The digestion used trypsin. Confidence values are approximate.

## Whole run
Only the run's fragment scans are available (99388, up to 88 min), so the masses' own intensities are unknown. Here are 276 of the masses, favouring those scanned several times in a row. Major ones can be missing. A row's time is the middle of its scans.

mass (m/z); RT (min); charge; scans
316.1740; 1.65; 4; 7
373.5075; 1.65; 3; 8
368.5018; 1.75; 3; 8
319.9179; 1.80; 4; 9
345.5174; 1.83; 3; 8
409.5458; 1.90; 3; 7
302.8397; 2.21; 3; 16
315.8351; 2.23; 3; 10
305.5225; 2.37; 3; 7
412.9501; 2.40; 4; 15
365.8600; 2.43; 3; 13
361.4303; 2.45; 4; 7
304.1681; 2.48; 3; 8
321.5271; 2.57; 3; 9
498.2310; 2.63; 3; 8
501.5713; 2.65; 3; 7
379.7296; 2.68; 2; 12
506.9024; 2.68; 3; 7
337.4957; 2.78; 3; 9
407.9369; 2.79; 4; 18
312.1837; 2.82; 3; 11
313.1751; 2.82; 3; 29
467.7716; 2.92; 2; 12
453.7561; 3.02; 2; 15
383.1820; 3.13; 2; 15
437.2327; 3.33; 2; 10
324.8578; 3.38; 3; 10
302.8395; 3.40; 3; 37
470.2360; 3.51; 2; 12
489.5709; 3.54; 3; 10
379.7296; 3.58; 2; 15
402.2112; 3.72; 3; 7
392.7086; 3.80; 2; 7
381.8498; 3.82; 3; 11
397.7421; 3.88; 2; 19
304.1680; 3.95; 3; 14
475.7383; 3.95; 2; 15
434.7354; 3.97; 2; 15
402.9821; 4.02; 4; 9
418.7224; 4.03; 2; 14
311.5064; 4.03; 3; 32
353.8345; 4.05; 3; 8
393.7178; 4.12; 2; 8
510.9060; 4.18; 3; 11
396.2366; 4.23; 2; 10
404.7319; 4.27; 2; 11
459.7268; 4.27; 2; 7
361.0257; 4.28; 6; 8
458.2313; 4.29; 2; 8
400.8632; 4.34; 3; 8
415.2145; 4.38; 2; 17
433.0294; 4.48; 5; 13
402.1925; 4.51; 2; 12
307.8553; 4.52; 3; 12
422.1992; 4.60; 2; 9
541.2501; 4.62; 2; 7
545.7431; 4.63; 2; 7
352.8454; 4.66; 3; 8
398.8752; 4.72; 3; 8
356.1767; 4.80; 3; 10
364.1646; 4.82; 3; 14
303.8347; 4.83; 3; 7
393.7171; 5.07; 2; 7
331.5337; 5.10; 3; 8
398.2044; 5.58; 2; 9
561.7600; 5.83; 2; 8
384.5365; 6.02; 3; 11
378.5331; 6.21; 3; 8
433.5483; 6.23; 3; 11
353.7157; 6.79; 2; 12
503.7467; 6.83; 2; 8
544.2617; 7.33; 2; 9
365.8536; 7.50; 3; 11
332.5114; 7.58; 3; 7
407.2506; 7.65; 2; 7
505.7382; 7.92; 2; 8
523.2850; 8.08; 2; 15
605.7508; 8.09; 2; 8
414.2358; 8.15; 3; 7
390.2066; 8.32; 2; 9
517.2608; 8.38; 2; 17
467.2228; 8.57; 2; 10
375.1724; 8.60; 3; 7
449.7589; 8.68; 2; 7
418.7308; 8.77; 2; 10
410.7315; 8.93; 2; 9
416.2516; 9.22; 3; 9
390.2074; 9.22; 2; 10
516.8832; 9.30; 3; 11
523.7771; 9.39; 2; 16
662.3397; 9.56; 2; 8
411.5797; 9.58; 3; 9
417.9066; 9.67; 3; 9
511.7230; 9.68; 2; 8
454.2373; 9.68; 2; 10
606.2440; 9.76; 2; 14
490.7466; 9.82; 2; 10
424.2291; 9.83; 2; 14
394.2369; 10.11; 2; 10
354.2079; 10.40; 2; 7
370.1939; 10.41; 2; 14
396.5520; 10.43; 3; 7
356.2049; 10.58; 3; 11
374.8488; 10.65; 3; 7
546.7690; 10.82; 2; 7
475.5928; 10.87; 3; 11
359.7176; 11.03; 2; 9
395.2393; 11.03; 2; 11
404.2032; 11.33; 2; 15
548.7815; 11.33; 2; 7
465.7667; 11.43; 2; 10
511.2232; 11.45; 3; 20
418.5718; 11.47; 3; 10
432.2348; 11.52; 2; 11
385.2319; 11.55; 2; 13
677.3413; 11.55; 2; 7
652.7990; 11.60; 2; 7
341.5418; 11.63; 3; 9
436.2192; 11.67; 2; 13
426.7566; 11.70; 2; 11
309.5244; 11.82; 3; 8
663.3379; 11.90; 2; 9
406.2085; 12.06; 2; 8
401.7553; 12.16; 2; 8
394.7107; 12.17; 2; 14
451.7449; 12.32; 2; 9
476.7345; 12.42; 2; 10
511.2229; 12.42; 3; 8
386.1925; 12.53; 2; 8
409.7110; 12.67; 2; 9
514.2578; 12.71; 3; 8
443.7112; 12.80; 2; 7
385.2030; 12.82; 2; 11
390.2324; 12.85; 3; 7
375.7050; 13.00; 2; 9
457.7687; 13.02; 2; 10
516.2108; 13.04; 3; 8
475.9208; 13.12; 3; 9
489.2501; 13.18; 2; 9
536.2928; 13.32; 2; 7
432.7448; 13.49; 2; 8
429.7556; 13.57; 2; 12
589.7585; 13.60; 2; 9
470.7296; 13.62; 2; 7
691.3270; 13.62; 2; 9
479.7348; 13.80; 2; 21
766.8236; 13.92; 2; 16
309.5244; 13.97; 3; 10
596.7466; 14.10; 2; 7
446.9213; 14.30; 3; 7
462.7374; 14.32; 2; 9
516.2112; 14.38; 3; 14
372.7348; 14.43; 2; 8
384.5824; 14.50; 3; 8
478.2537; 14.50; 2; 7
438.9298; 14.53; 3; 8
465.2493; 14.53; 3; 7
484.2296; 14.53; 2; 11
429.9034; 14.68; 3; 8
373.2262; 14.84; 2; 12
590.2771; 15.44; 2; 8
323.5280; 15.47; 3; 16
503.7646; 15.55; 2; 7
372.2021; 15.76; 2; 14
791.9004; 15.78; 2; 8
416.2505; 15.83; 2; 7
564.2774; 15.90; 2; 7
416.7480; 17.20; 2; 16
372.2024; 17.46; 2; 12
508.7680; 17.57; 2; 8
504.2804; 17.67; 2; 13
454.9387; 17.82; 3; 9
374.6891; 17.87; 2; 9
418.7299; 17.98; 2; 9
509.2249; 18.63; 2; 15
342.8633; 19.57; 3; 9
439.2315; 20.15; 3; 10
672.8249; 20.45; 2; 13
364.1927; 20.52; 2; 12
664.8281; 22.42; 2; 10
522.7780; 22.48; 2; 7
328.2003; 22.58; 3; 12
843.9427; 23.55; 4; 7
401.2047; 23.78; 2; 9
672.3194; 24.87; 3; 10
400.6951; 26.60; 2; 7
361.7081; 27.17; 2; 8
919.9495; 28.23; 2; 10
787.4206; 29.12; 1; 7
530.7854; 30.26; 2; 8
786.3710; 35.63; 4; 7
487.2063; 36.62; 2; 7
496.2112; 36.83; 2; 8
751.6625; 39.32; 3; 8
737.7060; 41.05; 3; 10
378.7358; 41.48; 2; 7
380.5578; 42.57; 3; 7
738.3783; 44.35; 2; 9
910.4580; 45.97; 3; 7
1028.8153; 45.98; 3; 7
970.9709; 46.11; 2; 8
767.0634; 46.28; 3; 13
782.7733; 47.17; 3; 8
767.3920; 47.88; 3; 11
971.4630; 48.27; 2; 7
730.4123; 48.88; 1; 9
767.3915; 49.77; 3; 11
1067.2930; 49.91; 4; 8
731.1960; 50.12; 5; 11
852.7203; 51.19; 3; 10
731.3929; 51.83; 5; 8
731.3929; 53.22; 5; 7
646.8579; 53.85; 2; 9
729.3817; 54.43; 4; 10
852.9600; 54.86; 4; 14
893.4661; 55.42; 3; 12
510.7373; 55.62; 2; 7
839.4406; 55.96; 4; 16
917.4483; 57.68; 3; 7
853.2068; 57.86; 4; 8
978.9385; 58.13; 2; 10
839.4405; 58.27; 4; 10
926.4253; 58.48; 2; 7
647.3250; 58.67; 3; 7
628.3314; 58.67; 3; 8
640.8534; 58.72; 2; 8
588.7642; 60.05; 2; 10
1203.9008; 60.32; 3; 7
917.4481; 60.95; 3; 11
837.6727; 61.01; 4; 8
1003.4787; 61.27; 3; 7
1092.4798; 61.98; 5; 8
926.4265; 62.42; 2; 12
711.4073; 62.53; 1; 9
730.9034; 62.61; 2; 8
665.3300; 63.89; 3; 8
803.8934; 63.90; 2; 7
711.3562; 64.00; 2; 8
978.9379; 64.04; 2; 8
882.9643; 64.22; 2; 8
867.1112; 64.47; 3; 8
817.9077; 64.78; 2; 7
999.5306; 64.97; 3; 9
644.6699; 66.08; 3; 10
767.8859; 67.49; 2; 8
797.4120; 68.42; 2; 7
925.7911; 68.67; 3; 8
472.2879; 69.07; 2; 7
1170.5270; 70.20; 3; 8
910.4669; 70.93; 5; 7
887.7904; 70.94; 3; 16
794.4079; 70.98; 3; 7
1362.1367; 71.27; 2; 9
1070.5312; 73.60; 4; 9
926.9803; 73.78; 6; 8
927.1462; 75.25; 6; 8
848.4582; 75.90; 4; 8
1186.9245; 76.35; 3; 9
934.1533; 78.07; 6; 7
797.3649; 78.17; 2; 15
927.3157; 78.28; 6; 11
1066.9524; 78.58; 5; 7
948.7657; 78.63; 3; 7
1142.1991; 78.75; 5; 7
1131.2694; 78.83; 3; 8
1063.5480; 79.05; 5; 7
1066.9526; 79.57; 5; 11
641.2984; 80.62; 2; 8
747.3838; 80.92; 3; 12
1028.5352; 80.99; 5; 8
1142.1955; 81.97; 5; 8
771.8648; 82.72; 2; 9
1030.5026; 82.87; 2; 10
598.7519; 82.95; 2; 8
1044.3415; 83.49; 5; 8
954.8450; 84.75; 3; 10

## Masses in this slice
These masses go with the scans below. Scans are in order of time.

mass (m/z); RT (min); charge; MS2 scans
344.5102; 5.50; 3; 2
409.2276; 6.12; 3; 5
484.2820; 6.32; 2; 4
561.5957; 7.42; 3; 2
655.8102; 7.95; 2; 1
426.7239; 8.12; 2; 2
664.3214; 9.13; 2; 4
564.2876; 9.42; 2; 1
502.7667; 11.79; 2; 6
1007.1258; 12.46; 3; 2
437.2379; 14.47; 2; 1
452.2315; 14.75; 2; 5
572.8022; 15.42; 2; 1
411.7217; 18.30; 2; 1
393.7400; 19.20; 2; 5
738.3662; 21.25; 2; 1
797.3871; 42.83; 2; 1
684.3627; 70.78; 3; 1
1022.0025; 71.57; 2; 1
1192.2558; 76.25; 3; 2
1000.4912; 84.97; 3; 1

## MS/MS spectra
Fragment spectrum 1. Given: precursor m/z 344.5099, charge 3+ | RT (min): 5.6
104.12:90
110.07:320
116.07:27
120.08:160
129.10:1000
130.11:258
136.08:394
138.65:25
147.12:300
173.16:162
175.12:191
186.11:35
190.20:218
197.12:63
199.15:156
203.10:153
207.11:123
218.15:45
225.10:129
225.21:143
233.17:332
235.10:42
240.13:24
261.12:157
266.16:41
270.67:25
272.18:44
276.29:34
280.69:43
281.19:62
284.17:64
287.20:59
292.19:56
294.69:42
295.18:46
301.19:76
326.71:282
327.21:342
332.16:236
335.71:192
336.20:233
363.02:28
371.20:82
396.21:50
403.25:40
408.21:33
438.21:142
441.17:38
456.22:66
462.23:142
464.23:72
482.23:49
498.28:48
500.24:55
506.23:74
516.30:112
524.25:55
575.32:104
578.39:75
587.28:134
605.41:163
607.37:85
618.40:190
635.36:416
Peaks accounted for: y2 +HK 284.17, y3 +S 371.20, y3^2 186.11, y4 +E 500.24, y5 +S 587.28, b2 +PY 261.12, b3 +A 332.16, y1-H2O 129.10, y2-H2O 266.16, y4-H2O 482.23, immonium H 110.07, immonium Y 136.08
Top hit: PYALSESHK - high, 99%

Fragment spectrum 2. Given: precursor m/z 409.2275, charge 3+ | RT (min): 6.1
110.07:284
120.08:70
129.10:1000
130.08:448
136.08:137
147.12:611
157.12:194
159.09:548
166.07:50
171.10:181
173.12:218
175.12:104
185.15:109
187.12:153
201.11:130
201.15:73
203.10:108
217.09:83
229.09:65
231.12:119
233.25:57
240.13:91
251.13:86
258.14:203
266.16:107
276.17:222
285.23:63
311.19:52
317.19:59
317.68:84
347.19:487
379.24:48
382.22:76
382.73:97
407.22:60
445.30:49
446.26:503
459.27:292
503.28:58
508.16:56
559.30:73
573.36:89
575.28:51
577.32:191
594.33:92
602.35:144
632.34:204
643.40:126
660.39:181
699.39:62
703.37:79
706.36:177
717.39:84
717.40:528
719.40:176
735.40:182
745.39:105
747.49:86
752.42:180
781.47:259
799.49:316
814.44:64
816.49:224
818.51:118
Peaks accounted for: y3 +AEK 347.19, y4 +V 446.26, y5 +W 632.34, b2 +KH 266.16, b3 +I 379.24, b5 +NT 594.33, y2-H2O 258.14, immonium H 110.07, immonium W 159.09
Top hit: KHINTWVAEK - medium, 65%

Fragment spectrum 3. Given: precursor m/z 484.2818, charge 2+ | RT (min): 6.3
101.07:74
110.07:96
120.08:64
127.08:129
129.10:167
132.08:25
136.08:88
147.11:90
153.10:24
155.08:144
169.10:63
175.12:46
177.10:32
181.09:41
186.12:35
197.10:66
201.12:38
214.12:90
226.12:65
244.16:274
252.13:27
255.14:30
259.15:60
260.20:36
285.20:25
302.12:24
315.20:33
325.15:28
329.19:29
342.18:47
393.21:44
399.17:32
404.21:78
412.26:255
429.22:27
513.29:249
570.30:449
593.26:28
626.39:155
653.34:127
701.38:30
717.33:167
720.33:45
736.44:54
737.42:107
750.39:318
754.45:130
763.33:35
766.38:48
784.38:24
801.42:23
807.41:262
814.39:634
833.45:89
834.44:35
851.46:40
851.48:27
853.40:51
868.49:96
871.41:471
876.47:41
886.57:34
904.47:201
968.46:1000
Peaks accounted for: y1 +K 147.11, y2 +P 244.16, y3 +A 315.20, y4 +P 412.26, y6 +LT 626.39, y7 +Q 754.45, y8 +N 868.49, b2 +VN 214.12, b3 +Q 342.18, y7-H2O 736.44, y7-NH3 737.42, y8-NH3 851.46, b3-NH3 325.15, a2 186.12
Top hit: VNQLTPAPK - high, 99%

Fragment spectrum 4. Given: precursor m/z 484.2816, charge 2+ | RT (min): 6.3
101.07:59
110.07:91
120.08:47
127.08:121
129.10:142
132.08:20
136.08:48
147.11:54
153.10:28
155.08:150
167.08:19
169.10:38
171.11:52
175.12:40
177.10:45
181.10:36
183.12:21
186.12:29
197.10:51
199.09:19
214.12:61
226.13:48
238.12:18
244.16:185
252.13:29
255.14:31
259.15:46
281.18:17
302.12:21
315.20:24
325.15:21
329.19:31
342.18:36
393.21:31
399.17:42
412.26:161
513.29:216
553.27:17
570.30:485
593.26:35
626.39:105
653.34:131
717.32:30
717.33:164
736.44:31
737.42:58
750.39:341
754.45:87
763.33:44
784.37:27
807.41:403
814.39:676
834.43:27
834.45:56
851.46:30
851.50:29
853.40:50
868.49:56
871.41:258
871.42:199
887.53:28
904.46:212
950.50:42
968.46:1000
Same precursor as scan 3 and at about the same time. Shared peaks include scan 3's b2, b3, y2, y3, y4, y6, y7 and y8.
Peaks accounted for: y2 +PK 244.16, y3 +A 315.20, y4 +P 412.26, y6 +LT 626.39, y7 +Q 754.45, y8 +N 868.49, b2 +VN 214.12, b3 +Q 342.18, y7-H2O 736.44, y7-NH3 737.42, y8-NH3 851.46, b3-NH3 325.15, a2 186.12, immonium Q 101.07
Top hit: VNQLTPAPK - fairly high, 90%

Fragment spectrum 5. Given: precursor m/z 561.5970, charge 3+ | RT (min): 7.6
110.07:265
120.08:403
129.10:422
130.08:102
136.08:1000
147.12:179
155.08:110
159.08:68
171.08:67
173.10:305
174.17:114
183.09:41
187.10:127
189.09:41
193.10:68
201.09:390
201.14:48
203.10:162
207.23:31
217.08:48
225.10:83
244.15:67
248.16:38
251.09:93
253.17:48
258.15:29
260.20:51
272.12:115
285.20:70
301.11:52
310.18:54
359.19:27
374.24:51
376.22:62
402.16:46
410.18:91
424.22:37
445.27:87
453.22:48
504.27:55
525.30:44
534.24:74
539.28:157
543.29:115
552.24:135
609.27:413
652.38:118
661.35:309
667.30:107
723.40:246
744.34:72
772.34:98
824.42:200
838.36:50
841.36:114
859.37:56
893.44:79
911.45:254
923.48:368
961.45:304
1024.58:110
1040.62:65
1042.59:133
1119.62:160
Peaks accounted for: y2 +IK 260.20, y3 +N 374.24, y4 +A 445.27, y6 +TD 661.35, y7 +Y 824.42, y8 +S 911.45, b2 +HS 225.10, b4 +GQ 410.18, b6 +AA 552.24, b7 +G 609.27, b8 +Y 772.34, b9 +S 859.37, y8-H2O 893.44, b6-H2O 534.24, b9-H2O 841.36, a8 744.34, internal DAN 301.11, internal TDAN 402.16, immonium H 110.07, immonium Y 136.08
Top hit: HSGQAAGYSYTDANIK - high, 99%
Probable second peptide in the scan: AEAEALYQTK [z=2] - y2 248.16, b3 272.12, y3 376.22, y4 539.28, y6 723.40, y8 923.48

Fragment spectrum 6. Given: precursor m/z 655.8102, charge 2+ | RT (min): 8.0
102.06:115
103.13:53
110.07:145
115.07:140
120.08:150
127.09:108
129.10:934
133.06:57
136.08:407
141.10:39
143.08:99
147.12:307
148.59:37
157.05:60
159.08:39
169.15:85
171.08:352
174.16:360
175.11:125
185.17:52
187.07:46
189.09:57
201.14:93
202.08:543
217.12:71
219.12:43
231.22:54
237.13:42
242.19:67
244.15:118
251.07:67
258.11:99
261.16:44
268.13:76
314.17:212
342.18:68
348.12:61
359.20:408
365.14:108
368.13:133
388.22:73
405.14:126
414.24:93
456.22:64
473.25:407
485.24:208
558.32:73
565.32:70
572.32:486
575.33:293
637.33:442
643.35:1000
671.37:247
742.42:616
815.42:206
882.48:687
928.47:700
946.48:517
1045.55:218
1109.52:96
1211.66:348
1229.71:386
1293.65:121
Peaks accounted for: y3 +PSR 359.20, y4 +N 473.25, y5 +V 572.32, y6 +A 643.35, y7 +V 742.42, y9 +GM(+15.99) 946.48, b2 +SN 202.08, b3 +Y 365.14, y3-NH3 342.18, y4-NH3 456.22, y9-CH4SO 882.48, y9-H2O 928.47, y10-CH4SO 1045.55, b3-NH3 348.12, b4-NH3 405.14, internal YGM(+15.99) 368.13, immonium Y 136.08
Top hit: SNYGM(+15.99)VAVNPSR - high, 99%

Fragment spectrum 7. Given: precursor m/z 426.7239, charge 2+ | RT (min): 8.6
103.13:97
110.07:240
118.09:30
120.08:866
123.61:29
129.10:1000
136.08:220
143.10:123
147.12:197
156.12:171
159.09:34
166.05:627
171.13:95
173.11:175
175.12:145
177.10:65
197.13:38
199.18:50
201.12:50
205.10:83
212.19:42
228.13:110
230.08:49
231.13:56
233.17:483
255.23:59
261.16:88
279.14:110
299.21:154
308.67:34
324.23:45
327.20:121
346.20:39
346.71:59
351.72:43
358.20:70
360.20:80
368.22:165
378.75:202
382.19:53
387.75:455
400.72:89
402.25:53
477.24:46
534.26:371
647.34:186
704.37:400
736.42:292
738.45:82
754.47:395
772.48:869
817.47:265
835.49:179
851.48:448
Peaks accounted for: y1 +R 175.12, y4 +NST 477.24, y5 +G 534.26, y6 +L 647.34, y7 +G 704.37, b2 +FG 205.10, a2 177.10, internal GLG 228.13, immonium F 120.08
Top hit: FGLGNSTR selected as M+1 - fairly high, 85%

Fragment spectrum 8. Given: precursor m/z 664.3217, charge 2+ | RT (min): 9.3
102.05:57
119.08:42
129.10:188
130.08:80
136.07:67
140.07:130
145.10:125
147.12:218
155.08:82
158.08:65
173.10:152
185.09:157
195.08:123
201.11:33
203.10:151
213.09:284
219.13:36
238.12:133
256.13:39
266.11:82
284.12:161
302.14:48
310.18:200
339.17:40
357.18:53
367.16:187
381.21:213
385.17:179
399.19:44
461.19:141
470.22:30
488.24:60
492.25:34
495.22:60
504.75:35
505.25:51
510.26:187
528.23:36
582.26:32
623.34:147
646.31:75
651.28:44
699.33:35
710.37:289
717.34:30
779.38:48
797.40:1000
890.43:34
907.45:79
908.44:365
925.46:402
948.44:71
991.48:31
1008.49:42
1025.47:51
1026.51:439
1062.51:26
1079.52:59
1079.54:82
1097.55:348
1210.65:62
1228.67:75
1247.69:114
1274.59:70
Peaks accounted for: y2 +YK 310.18, y3 +A 381.21, y4 +E 510.26, y5 +L 623.34, y6 +S 710.37, y7 +S 797.40, y8 +Q 925.46, y9 +T 1026.51, y10 +A 1097.55, b3 +ETA 302.14, y8-H2O 907.45, y8-NH3 908.44, y9-H2O 1008.49, y9-H2O^2 504.75, y9-NH3^2 505.25, y10-H2O 1079.54, b2-H2O 213.09, b3-H2O 284.12, b4-H2O 385.17, a1 102.05, a2 203.10
Top hit: ETATQSSLEAYK - high, 99%

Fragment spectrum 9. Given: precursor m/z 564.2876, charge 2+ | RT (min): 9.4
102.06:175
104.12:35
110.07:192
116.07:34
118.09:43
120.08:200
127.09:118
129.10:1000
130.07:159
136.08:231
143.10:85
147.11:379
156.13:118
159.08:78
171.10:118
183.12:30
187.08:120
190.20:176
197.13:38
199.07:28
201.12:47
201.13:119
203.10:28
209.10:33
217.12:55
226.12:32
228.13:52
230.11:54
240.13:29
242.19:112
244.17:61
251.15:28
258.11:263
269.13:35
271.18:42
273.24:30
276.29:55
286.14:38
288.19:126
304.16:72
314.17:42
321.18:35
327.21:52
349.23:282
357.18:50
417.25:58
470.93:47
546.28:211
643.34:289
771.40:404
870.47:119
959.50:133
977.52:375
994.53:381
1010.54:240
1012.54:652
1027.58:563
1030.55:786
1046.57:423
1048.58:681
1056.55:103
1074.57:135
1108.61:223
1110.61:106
Peaks accounted for: y3 +ELR 417.25, y5 +EP 643.34, y6 +Q 771.40, y7 +V 870.47, y9 +GE 1056.55, b3 +AGE 258.11, b4 +V 357.18, y2-NH3 271.18, a3 230.11, immonium E 102.06
Top hit: AGEVQEPELR - medium, 65%

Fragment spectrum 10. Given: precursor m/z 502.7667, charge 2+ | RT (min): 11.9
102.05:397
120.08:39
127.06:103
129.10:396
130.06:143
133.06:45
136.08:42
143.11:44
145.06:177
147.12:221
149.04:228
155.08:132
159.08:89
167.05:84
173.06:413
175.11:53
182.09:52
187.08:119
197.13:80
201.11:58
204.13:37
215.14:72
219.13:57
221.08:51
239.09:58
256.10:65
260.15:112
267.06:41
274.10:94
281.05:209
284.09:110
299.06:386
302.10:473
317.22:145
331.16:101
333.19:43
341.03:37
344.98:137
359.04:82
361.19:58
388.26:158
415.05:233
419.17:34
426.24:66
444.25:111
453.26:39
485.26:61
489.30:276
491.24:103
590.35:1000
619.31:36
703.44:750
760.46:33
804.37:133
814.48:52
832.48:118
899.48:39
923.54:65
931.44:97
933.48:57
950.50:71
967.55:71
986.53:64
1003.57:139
Peaks accounted for: y3 +GIK 317.22, y4 +A 388.26, y6 +TT 590.35, y7 +I 703.44, y8 +E 832.48, b3 +DGE 302.10, y8-H2O 814.48, b3-H2O 284.09, a2 145.06, a3 274.10, internal TTAG 331.16, immonium E 102.05
Top hit: DGEITTAGIK - high, 99%

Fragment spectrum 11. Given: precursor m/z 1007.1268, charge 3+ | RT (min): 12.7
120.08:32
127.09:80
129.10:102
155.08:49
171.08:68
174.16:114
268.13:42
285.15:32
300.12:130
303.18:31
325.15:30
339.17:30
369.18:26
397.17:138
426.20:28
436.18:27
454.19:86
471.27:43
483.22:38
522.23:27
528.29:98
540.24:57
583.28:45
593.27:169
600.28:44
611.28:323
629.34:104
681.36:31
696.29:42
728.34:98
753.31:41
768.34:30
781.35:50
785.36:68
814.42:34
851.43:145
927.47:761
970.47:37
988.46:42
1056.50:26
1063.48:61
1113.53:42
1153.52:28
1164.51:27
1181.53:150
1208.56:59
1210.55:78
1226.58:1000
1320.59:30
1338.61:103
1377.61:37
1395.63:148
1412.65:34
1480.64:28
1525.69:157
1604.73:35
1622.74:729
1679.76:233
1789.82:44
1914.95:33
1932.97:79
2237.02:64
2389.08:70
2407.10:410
Peaks accounted for: y3 +GAR 303.18, y5 +PA 471.27, y6 +G 528.29, y7 +T 629.34, y9 +GQ 814.42, y10 +P(+15.99) 927.47, y11 +E 1056.50, y12 +G 1113.53, y13 +P(+15.99) 1226.58, y15 +GE 1412.65, b2 +GP 155.08, b3 +P(+15.99) 268.13, b4 +G 325.15, y13-H2O 1208.56, a2 127.09, internal GAVG 285.15, internal GEP(+15.99) 300.12, internal PP(+15.99)GA 339.17, immonium F 120.08
Top hit: GPP(+15.99)GAVGAP(+15.99)GP(+15.99)QGFQGP(+15.99)AGEP(+15.99)GEP(+15.99)GQTGPAGAR - low, 40%

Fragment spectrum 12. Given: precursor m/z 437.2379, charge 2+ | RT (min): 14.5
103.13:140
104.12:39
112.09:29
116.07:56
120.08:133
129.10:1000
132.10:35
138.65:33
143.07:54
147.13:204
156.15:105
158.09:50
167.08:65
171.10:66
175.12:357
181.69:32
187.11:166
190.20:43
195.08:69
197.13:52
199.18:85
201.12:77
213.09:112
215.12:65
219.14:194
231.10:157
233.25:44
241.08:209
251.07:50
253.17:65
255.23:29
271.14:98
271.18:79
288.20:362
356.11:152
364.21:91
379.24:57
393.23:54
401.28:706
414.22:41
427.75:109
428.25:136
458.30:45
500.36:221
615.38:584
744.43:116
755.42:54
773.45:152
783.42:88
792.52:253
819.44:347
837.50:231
Peaks accounted for: y1 +R 175.12, y2 +L 288.20, y4 +VI 500.36, y5 +D 615.38, y6 +E 744.43, y1-NH3 158.09, y2-NH3 271.18, b2-H2O 241.08, b3-H2O 356.11, a2 231.10, immonium R-NH3 112.09
Top hit: EEDVILR - high, 99%

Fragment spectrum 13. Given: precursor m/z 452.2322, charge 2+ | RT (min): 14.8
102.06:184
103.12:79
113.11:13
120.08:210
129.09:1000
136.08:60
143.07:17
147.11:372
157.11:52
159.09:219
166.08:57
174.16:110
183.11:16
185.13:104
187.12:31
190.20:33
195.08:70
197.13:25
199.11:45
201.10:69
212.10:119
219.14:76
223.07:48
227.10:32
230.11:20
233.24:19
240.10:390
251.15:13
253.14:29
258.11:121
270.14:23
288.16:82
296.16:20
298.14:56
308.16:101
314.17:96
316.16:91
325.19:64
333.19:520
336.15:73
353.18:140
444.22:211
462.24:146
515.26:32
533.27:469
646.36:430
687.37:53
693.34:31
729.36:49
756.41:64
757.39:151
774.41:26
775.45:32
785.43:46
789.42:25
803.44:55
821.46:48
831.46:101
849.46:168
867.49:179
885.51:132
Peaks accounted for: y1 +K 147.11, y2 +W 333.19, y3 +E 462.24, y4 +A 533.27, y5 +L 646.36, y6 +Q 774.41, b2 +EQ 258.11, y2-NH3 316.16, y3-H2O 444.22, y4-H2O 515.26, y6-H2O 756.41, y6-NH3 757.39, b2-H2O 240.10, b3-H2O 353.18, a1 102.06, a2 230.11, internal LA 185.13, internal LAE-H2O 296.16, internal LAE 314.17, immonium W 159.09
Top hit: EQLAEWK - high, 99%

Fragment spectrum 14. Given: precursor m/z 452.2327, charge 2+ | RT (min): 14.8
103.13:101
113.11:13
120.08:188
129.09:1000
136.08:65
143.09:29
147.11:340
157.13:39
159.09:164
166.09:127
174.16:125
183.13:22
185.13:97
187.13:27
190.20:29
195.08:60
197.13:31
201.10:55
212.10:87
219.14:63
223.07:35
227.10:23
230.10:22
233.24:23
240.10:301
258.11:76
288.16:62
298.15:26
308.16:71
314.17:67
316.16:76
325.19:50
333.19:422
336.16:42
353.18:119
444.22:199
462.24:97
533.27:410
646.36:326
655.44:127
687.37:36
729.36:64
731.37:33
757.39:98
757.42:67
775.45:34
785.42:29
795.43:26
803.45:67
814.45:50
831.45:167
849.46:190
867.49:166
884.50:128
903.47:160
The same precursor as scan 13 and at about the same time. Recurring here: that scan's b2, y1, y2, y3, y4 and y5.
Peaks accounted for: y1 +K 147.11, y2 +W 333.19, y3 +E 462.24, y4 +A 533.27, y5 +L 646.36, b2 +EQ 258.11, y3-H2O 444.22, y6-NH3 757.39, b2-H2O 240.10, b3-H2O 353.18, internal LAE 314.17, immonium W 159.09
Top hit: EQLAEWK - high, 99%

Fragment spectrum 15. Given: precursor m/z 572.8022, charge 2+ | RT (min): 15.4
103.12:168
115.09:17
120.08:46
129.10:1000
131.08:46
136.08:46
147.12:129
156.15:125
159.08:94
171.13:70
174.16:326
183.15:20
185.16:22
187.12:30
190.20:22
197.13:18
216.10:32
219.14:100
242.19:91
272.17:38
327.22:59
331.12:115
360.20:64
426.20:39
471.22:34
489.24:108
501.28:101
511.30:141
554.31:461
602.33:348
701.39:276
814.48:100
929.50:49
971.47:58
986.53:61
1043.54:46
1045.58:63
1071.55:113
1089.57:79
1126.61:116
Peaks accounted for: y3 +QGR 360.20, y4 +E 489.24, y5 +L 602.33, y6 +V 701.39, y7 +L 814.48, y8 +D 929.50, y9 +G 986.53, y10 +G 1043.54, b2 +TG 159.08, b3 +G 216.10, b4 +D 331.12, b5-H2O 426.20, a2 131.08
Top hit: TGGDLVLEQGR - high, 99%

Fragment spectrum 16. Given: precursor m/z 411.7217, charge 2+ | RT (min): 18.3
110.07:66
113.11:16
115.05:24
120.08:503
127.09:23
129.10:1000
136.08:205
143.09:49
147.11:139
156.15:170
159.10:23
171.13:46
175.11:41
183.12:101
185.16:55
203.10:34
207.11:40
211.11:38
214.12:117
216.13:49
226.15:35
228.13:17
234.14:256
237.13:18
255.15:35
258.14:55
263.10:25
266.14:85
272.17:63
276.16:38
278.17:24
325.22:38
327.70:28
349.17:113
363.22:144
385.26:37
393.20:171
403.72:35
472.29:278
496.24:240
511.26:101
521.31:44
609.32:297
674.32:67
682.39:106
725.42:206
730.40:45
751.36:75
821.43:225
Peaks accounted for: y1 +K 147.11, y2 +S 234.14, y3 +D 349.17, y4 +F 496.24, y5 +L 609.32, b2 +GG 115.05, b3 +V 214.12, y1-H2O 129.10, y2-H2O 216.13, immonium F 120.08
Top hit: GGVLFDSK - fairly high, 95%

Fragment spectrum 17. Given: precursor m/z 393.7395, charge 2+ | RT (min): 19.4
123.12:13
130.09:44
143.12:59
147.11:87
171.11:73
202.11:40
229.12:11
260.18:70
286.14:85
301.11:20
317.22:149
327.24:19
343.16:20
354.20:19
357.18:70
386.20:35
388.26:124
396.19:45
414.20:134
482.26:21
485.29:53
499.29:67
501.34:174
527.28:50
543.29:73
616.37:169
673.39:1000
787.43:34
Peaks accounted for: y1 +K 147.11, y3 +GI 317.22, y4 +A 388.26, y5 +L 501.34, y6 +D 616.37, y7 +G 673.39, b2 +IG 171.11, b3 +D 286.14, b6 +LAG 527.28, y1-NH3 130.09, a2 143.12, a6 499.29, internal GDLA 357.18
Top hit: IGDLAGIK - high, 99%

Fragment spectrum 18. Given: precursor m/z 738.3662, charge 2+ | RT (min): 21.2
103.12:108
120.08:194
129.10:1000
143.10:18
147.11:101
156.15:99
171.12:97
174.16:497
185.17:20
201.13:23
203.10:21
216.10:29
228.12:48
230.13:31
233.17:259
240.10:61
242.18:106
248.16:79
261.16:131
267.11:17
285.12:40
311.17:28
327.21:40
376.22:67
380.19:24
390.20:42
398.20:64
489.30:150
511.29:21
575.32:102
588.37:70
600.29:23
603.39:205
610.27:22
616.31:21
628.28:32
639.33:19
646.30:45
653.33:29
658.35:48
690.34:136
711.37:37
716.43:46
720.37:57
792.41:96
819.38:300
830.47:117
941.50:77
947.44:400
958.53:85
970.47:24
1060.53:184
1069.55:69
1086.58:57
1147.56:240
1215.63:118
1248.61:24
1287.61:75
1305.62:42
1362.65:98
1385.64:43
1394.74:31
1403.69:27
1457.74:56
Peaks accounted for: y5 575.32, y6 +D 690.34, y7 +E 819.38, y8 +Q 947.44, y9 +L 1060.53, y10 +S 1147.56, y11 +T 1248.61, y12 +G 1305.62, y13 +G 1362.65, y12-H2O 1287.61, b4-H2O 311.17, b5-H2O 398.20, b6-H2O 511.29, internal GGT 216.10
Top hit: IGGTSLQEDSEALR - fairly high, 90%

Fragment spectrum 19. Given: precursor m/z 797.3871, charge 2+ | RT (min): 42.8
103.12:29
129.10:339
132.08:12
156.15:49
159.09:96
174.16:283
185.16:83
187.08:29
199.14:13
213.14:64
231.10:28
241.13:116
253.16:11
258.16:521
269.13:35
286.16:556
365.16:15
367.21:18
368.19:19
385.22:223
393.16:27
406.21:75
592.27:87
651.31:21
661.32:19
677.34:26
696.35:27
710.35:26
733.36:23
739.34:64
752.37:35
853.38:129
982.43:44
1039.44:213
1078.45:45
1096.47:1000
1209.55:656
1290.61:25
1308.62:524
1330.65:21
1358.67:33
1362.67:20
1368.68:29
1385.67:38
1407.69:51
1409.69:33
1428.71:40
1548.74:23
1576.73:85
Peaks accounted for: y4 406.21, y6 +GE 592.27, y7 +F 739.34, y8 +N 853.38, y9 +E 982.43, y10 +G 1039.44, y11 +G 1096.47, y12 +I 1209.55, y13 +V 1308.62, y14 +V 1407.69, b2 +WV 286.16, b3 +V 385.22, y11-H2O 1078.45, y13-H2O 1290.61, b3-H2O 367.21, a2 258.16, immonium W 159.09
Top hit: WVVIGGENFGEGSSR - high, 99%

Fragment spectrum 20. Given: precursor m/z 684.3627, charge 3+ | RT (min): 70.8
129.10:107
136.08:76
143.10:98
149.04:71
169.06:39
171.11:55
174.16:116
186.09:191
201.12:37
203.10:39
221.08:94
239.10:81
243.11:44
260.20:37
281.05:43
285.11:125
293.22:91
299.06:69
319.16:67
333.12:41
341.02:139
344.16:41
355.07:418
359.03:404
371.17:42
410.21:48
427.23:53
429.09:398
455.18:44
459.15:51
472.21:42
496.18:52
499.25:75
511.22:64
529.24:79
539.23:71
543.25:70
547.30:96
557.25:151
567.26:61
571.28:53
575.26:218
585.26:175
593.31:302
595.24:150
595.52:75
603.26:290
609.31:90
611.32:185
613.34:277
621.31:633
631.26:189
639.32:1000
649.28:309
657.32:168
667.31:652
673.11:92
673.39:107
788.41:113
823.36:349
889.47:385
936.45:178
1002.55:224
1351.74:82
Peaks accounted for: y2 +IK 260.20, y6 673.39, y7 +D 788.41, y8 +T 889.47, y9 +L 1002.55, b4 496.18, b7 +VLD 823.36, b8 +I 936.45, y1-H2O 129.10, immonium Y 136.08
Top hit: YM(+15.99)GQVLDILLTDNEGIIK - fairly high, 90%

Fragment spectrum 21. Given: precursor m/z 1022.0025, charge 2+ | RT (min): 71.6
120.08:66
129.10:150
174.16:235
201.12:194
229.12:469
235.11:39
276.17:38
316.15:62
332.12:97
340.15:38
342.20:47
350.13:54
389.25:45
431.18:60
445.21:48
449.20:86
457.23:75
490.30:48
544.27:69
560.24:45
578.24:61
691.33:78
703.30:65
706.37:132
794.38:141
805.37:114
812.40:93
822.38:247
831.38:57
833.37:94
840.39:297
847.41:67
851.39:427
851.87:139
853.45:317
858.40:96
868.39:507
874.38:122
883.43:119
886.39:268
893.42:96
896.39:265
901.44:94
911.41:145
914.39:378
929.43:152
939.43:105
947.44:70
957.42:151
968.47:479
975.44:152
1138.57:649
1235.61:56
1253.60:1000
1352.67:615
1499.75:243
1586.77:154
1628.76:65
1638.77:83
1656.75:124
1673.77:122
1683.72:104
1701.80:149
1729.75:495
Peaks accounted for: y2 +TR 276.17, y3 +L 389.25, y4 +T 490.30, y6 +SE 706.37, y7 +F 853.45, y8 +D 968.47, y10 +GI 1138.57, y11 +D 1253.60, y12 +V 1352.67, y13 +F 1499.75, y14 +S 1586.77, y15 +D 1701.80, b2 +VE 229.12, b3 +I 342.20, b4 +D 457.23, b5 +S 544.27, b6 +F 691.33, a2 201.12, internal SF 235.11, internal IDS 316.15, internal DSF-H2O 332.12, internal DSF 350.13, internal DSFV 449.20, immonium F 120.08
Top hit: VEIDSFVDGIDFSETLTR - high, 99%

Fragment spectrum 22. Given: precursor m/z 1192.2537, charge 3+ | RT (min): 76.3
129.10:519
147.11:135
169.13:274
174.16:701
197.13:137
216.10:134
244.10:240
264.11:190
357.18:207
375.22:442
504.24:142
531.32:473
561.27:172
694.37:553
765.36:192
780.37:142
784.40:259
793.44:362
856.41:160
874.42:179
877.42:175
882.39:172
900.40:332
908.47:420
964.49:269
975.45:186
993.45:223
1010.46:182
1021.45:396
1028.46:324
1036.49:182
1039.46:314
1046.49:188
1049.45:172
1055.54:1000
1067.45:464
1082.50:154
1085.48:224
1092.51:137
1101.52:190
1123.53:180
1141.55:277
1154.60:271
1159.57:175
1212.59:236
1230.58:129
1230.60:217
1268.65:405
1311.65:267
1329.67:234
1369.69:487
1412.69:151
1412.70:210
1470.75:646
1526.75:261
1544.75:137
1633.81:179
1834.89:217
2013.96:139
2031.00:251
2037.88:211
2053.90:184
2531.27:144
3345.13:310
Peaks accounted for: y1 +K 147.11, y3 +ID 375.22, y5 +GV 531.32, y6 +Y 694.37, y7 +V 793.44, y8 +D 908.47, y9 +F 1055.54, y10 +V 1154.60, y11 +N 1268.65, y12 +T 1369.69, y13 +T 1470.75, y14 +Y 1633.81, y15^2 +N 874.42, y16 +S 1834.89, y18 +PV 2031.00, y20^2 +TN 1123.53, b3 +ENL 357.18, b4 +F 504.24, b6 +FN 765.36, b8 +H(+15.99)Q 1046.49, b9 +L 1159.57, b10 +A 1230.58, b11 +V 1329.67, b13 +TN 1544.75, y1-H2O 129.10, y18-NH3 2013.96, b7-H2O 900.40, b8-H2O 1028.46, b9-H2O 1141.55, b10-H2O 1212.59, b11-H2O 1311.65, b12-H2O 1412.70, b13-H2O 1526.75, a2 216.10, internal PV-CO 169.13, internal PV 197.13, internal PVSNY 561.27
Top hit: ENLFFNH(+15.99)QLAVTNPVSNYTTNVFDVYGVIDK - medium, 75%

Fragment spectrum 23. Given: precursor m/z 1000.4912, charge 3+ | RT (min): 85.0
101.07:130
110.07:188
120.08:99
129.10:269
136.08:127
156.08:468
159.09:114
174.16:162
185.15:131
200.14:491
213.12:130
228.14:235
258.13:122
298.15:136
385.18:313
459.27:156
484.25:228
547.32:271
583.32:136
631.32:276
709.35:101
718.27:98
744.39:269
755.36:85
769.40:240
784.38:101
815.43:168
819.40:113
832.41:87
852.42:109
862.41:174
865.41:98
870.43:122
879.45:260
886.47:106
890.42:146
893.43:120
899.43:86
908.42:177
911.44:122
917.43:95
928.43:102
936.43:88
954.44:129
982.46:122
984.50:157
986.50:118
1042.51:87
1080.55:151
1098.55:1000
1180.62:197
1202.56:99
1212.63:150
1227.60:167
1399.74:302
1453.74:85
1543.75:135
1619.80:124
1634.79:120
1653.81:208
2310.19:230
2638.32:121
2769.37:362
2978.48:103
Peaks accounted for: y5 459.27, y7 +GN(+0.98) 631.32, y8 +L 744.39, y9 +A 815.43, y10 +A 886.47, y12 +PD 1098.55, y13 +E 1227.60, b8 832.41, y12-H2O 1080.55, b9-H2O 928.43, b10-NH3 1042.51, immonium Q 101.07, immonium F 120.08
Top hit: SAIDQLGFNLEDVLEQEPDAALGN(+0.98)GGLGR - fairly high, 90%

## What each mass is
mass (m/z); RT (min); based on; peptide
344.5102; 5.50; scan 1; PYALSESHK
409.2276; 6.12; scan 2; KHINTWVAEK (uncertain)
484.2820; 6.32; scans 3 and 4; VNQLTPAPK
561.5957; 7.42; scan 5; HSGQAAGYSYTDANIK
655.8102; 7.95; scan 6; SNYGM(+15.99)VAVNPSR
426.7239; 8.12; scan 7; FGLGNSTR selected as M+1
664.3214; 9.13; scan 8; ETATQSSLEAYK
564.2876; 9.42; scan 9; AGEVQEPELR (uncertain)
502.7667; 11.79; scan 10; DGEITTAGIK
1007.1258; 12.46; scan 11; GPP(+15.99)GAVGAP(+15.99)GP(+15.99)QGFQGP(+15.99)AGEP(+15.99)GEP(+15.99)GQTGPAGAR (only a guess)
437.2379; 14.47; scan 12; EEDVILR
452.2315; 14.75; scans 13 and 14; EQLAEWK
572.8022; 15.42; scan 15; TGGDLVLEQGR
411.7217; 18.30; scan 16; GGVLFDSK
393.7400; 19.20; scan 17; IGDLAGIK
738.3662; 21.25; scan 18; IGGTSLQEDSEALR
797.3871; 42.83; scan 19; WVVIGGENFGEGSSR
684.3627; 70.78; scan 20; YM(+15.99)GQVLDILLTDNEGIIK
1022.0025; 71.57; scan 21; VEIDSFVDGIDFSETLTR
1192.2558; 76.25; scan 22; ENLFFNH(+15.99)QLAVTNPVSNYTTNVFDVYGVIDK (uncertain)
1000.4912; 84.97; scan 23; SAIDQLGFNLEDVLEQEPDAALGN(+0.98)GGLGR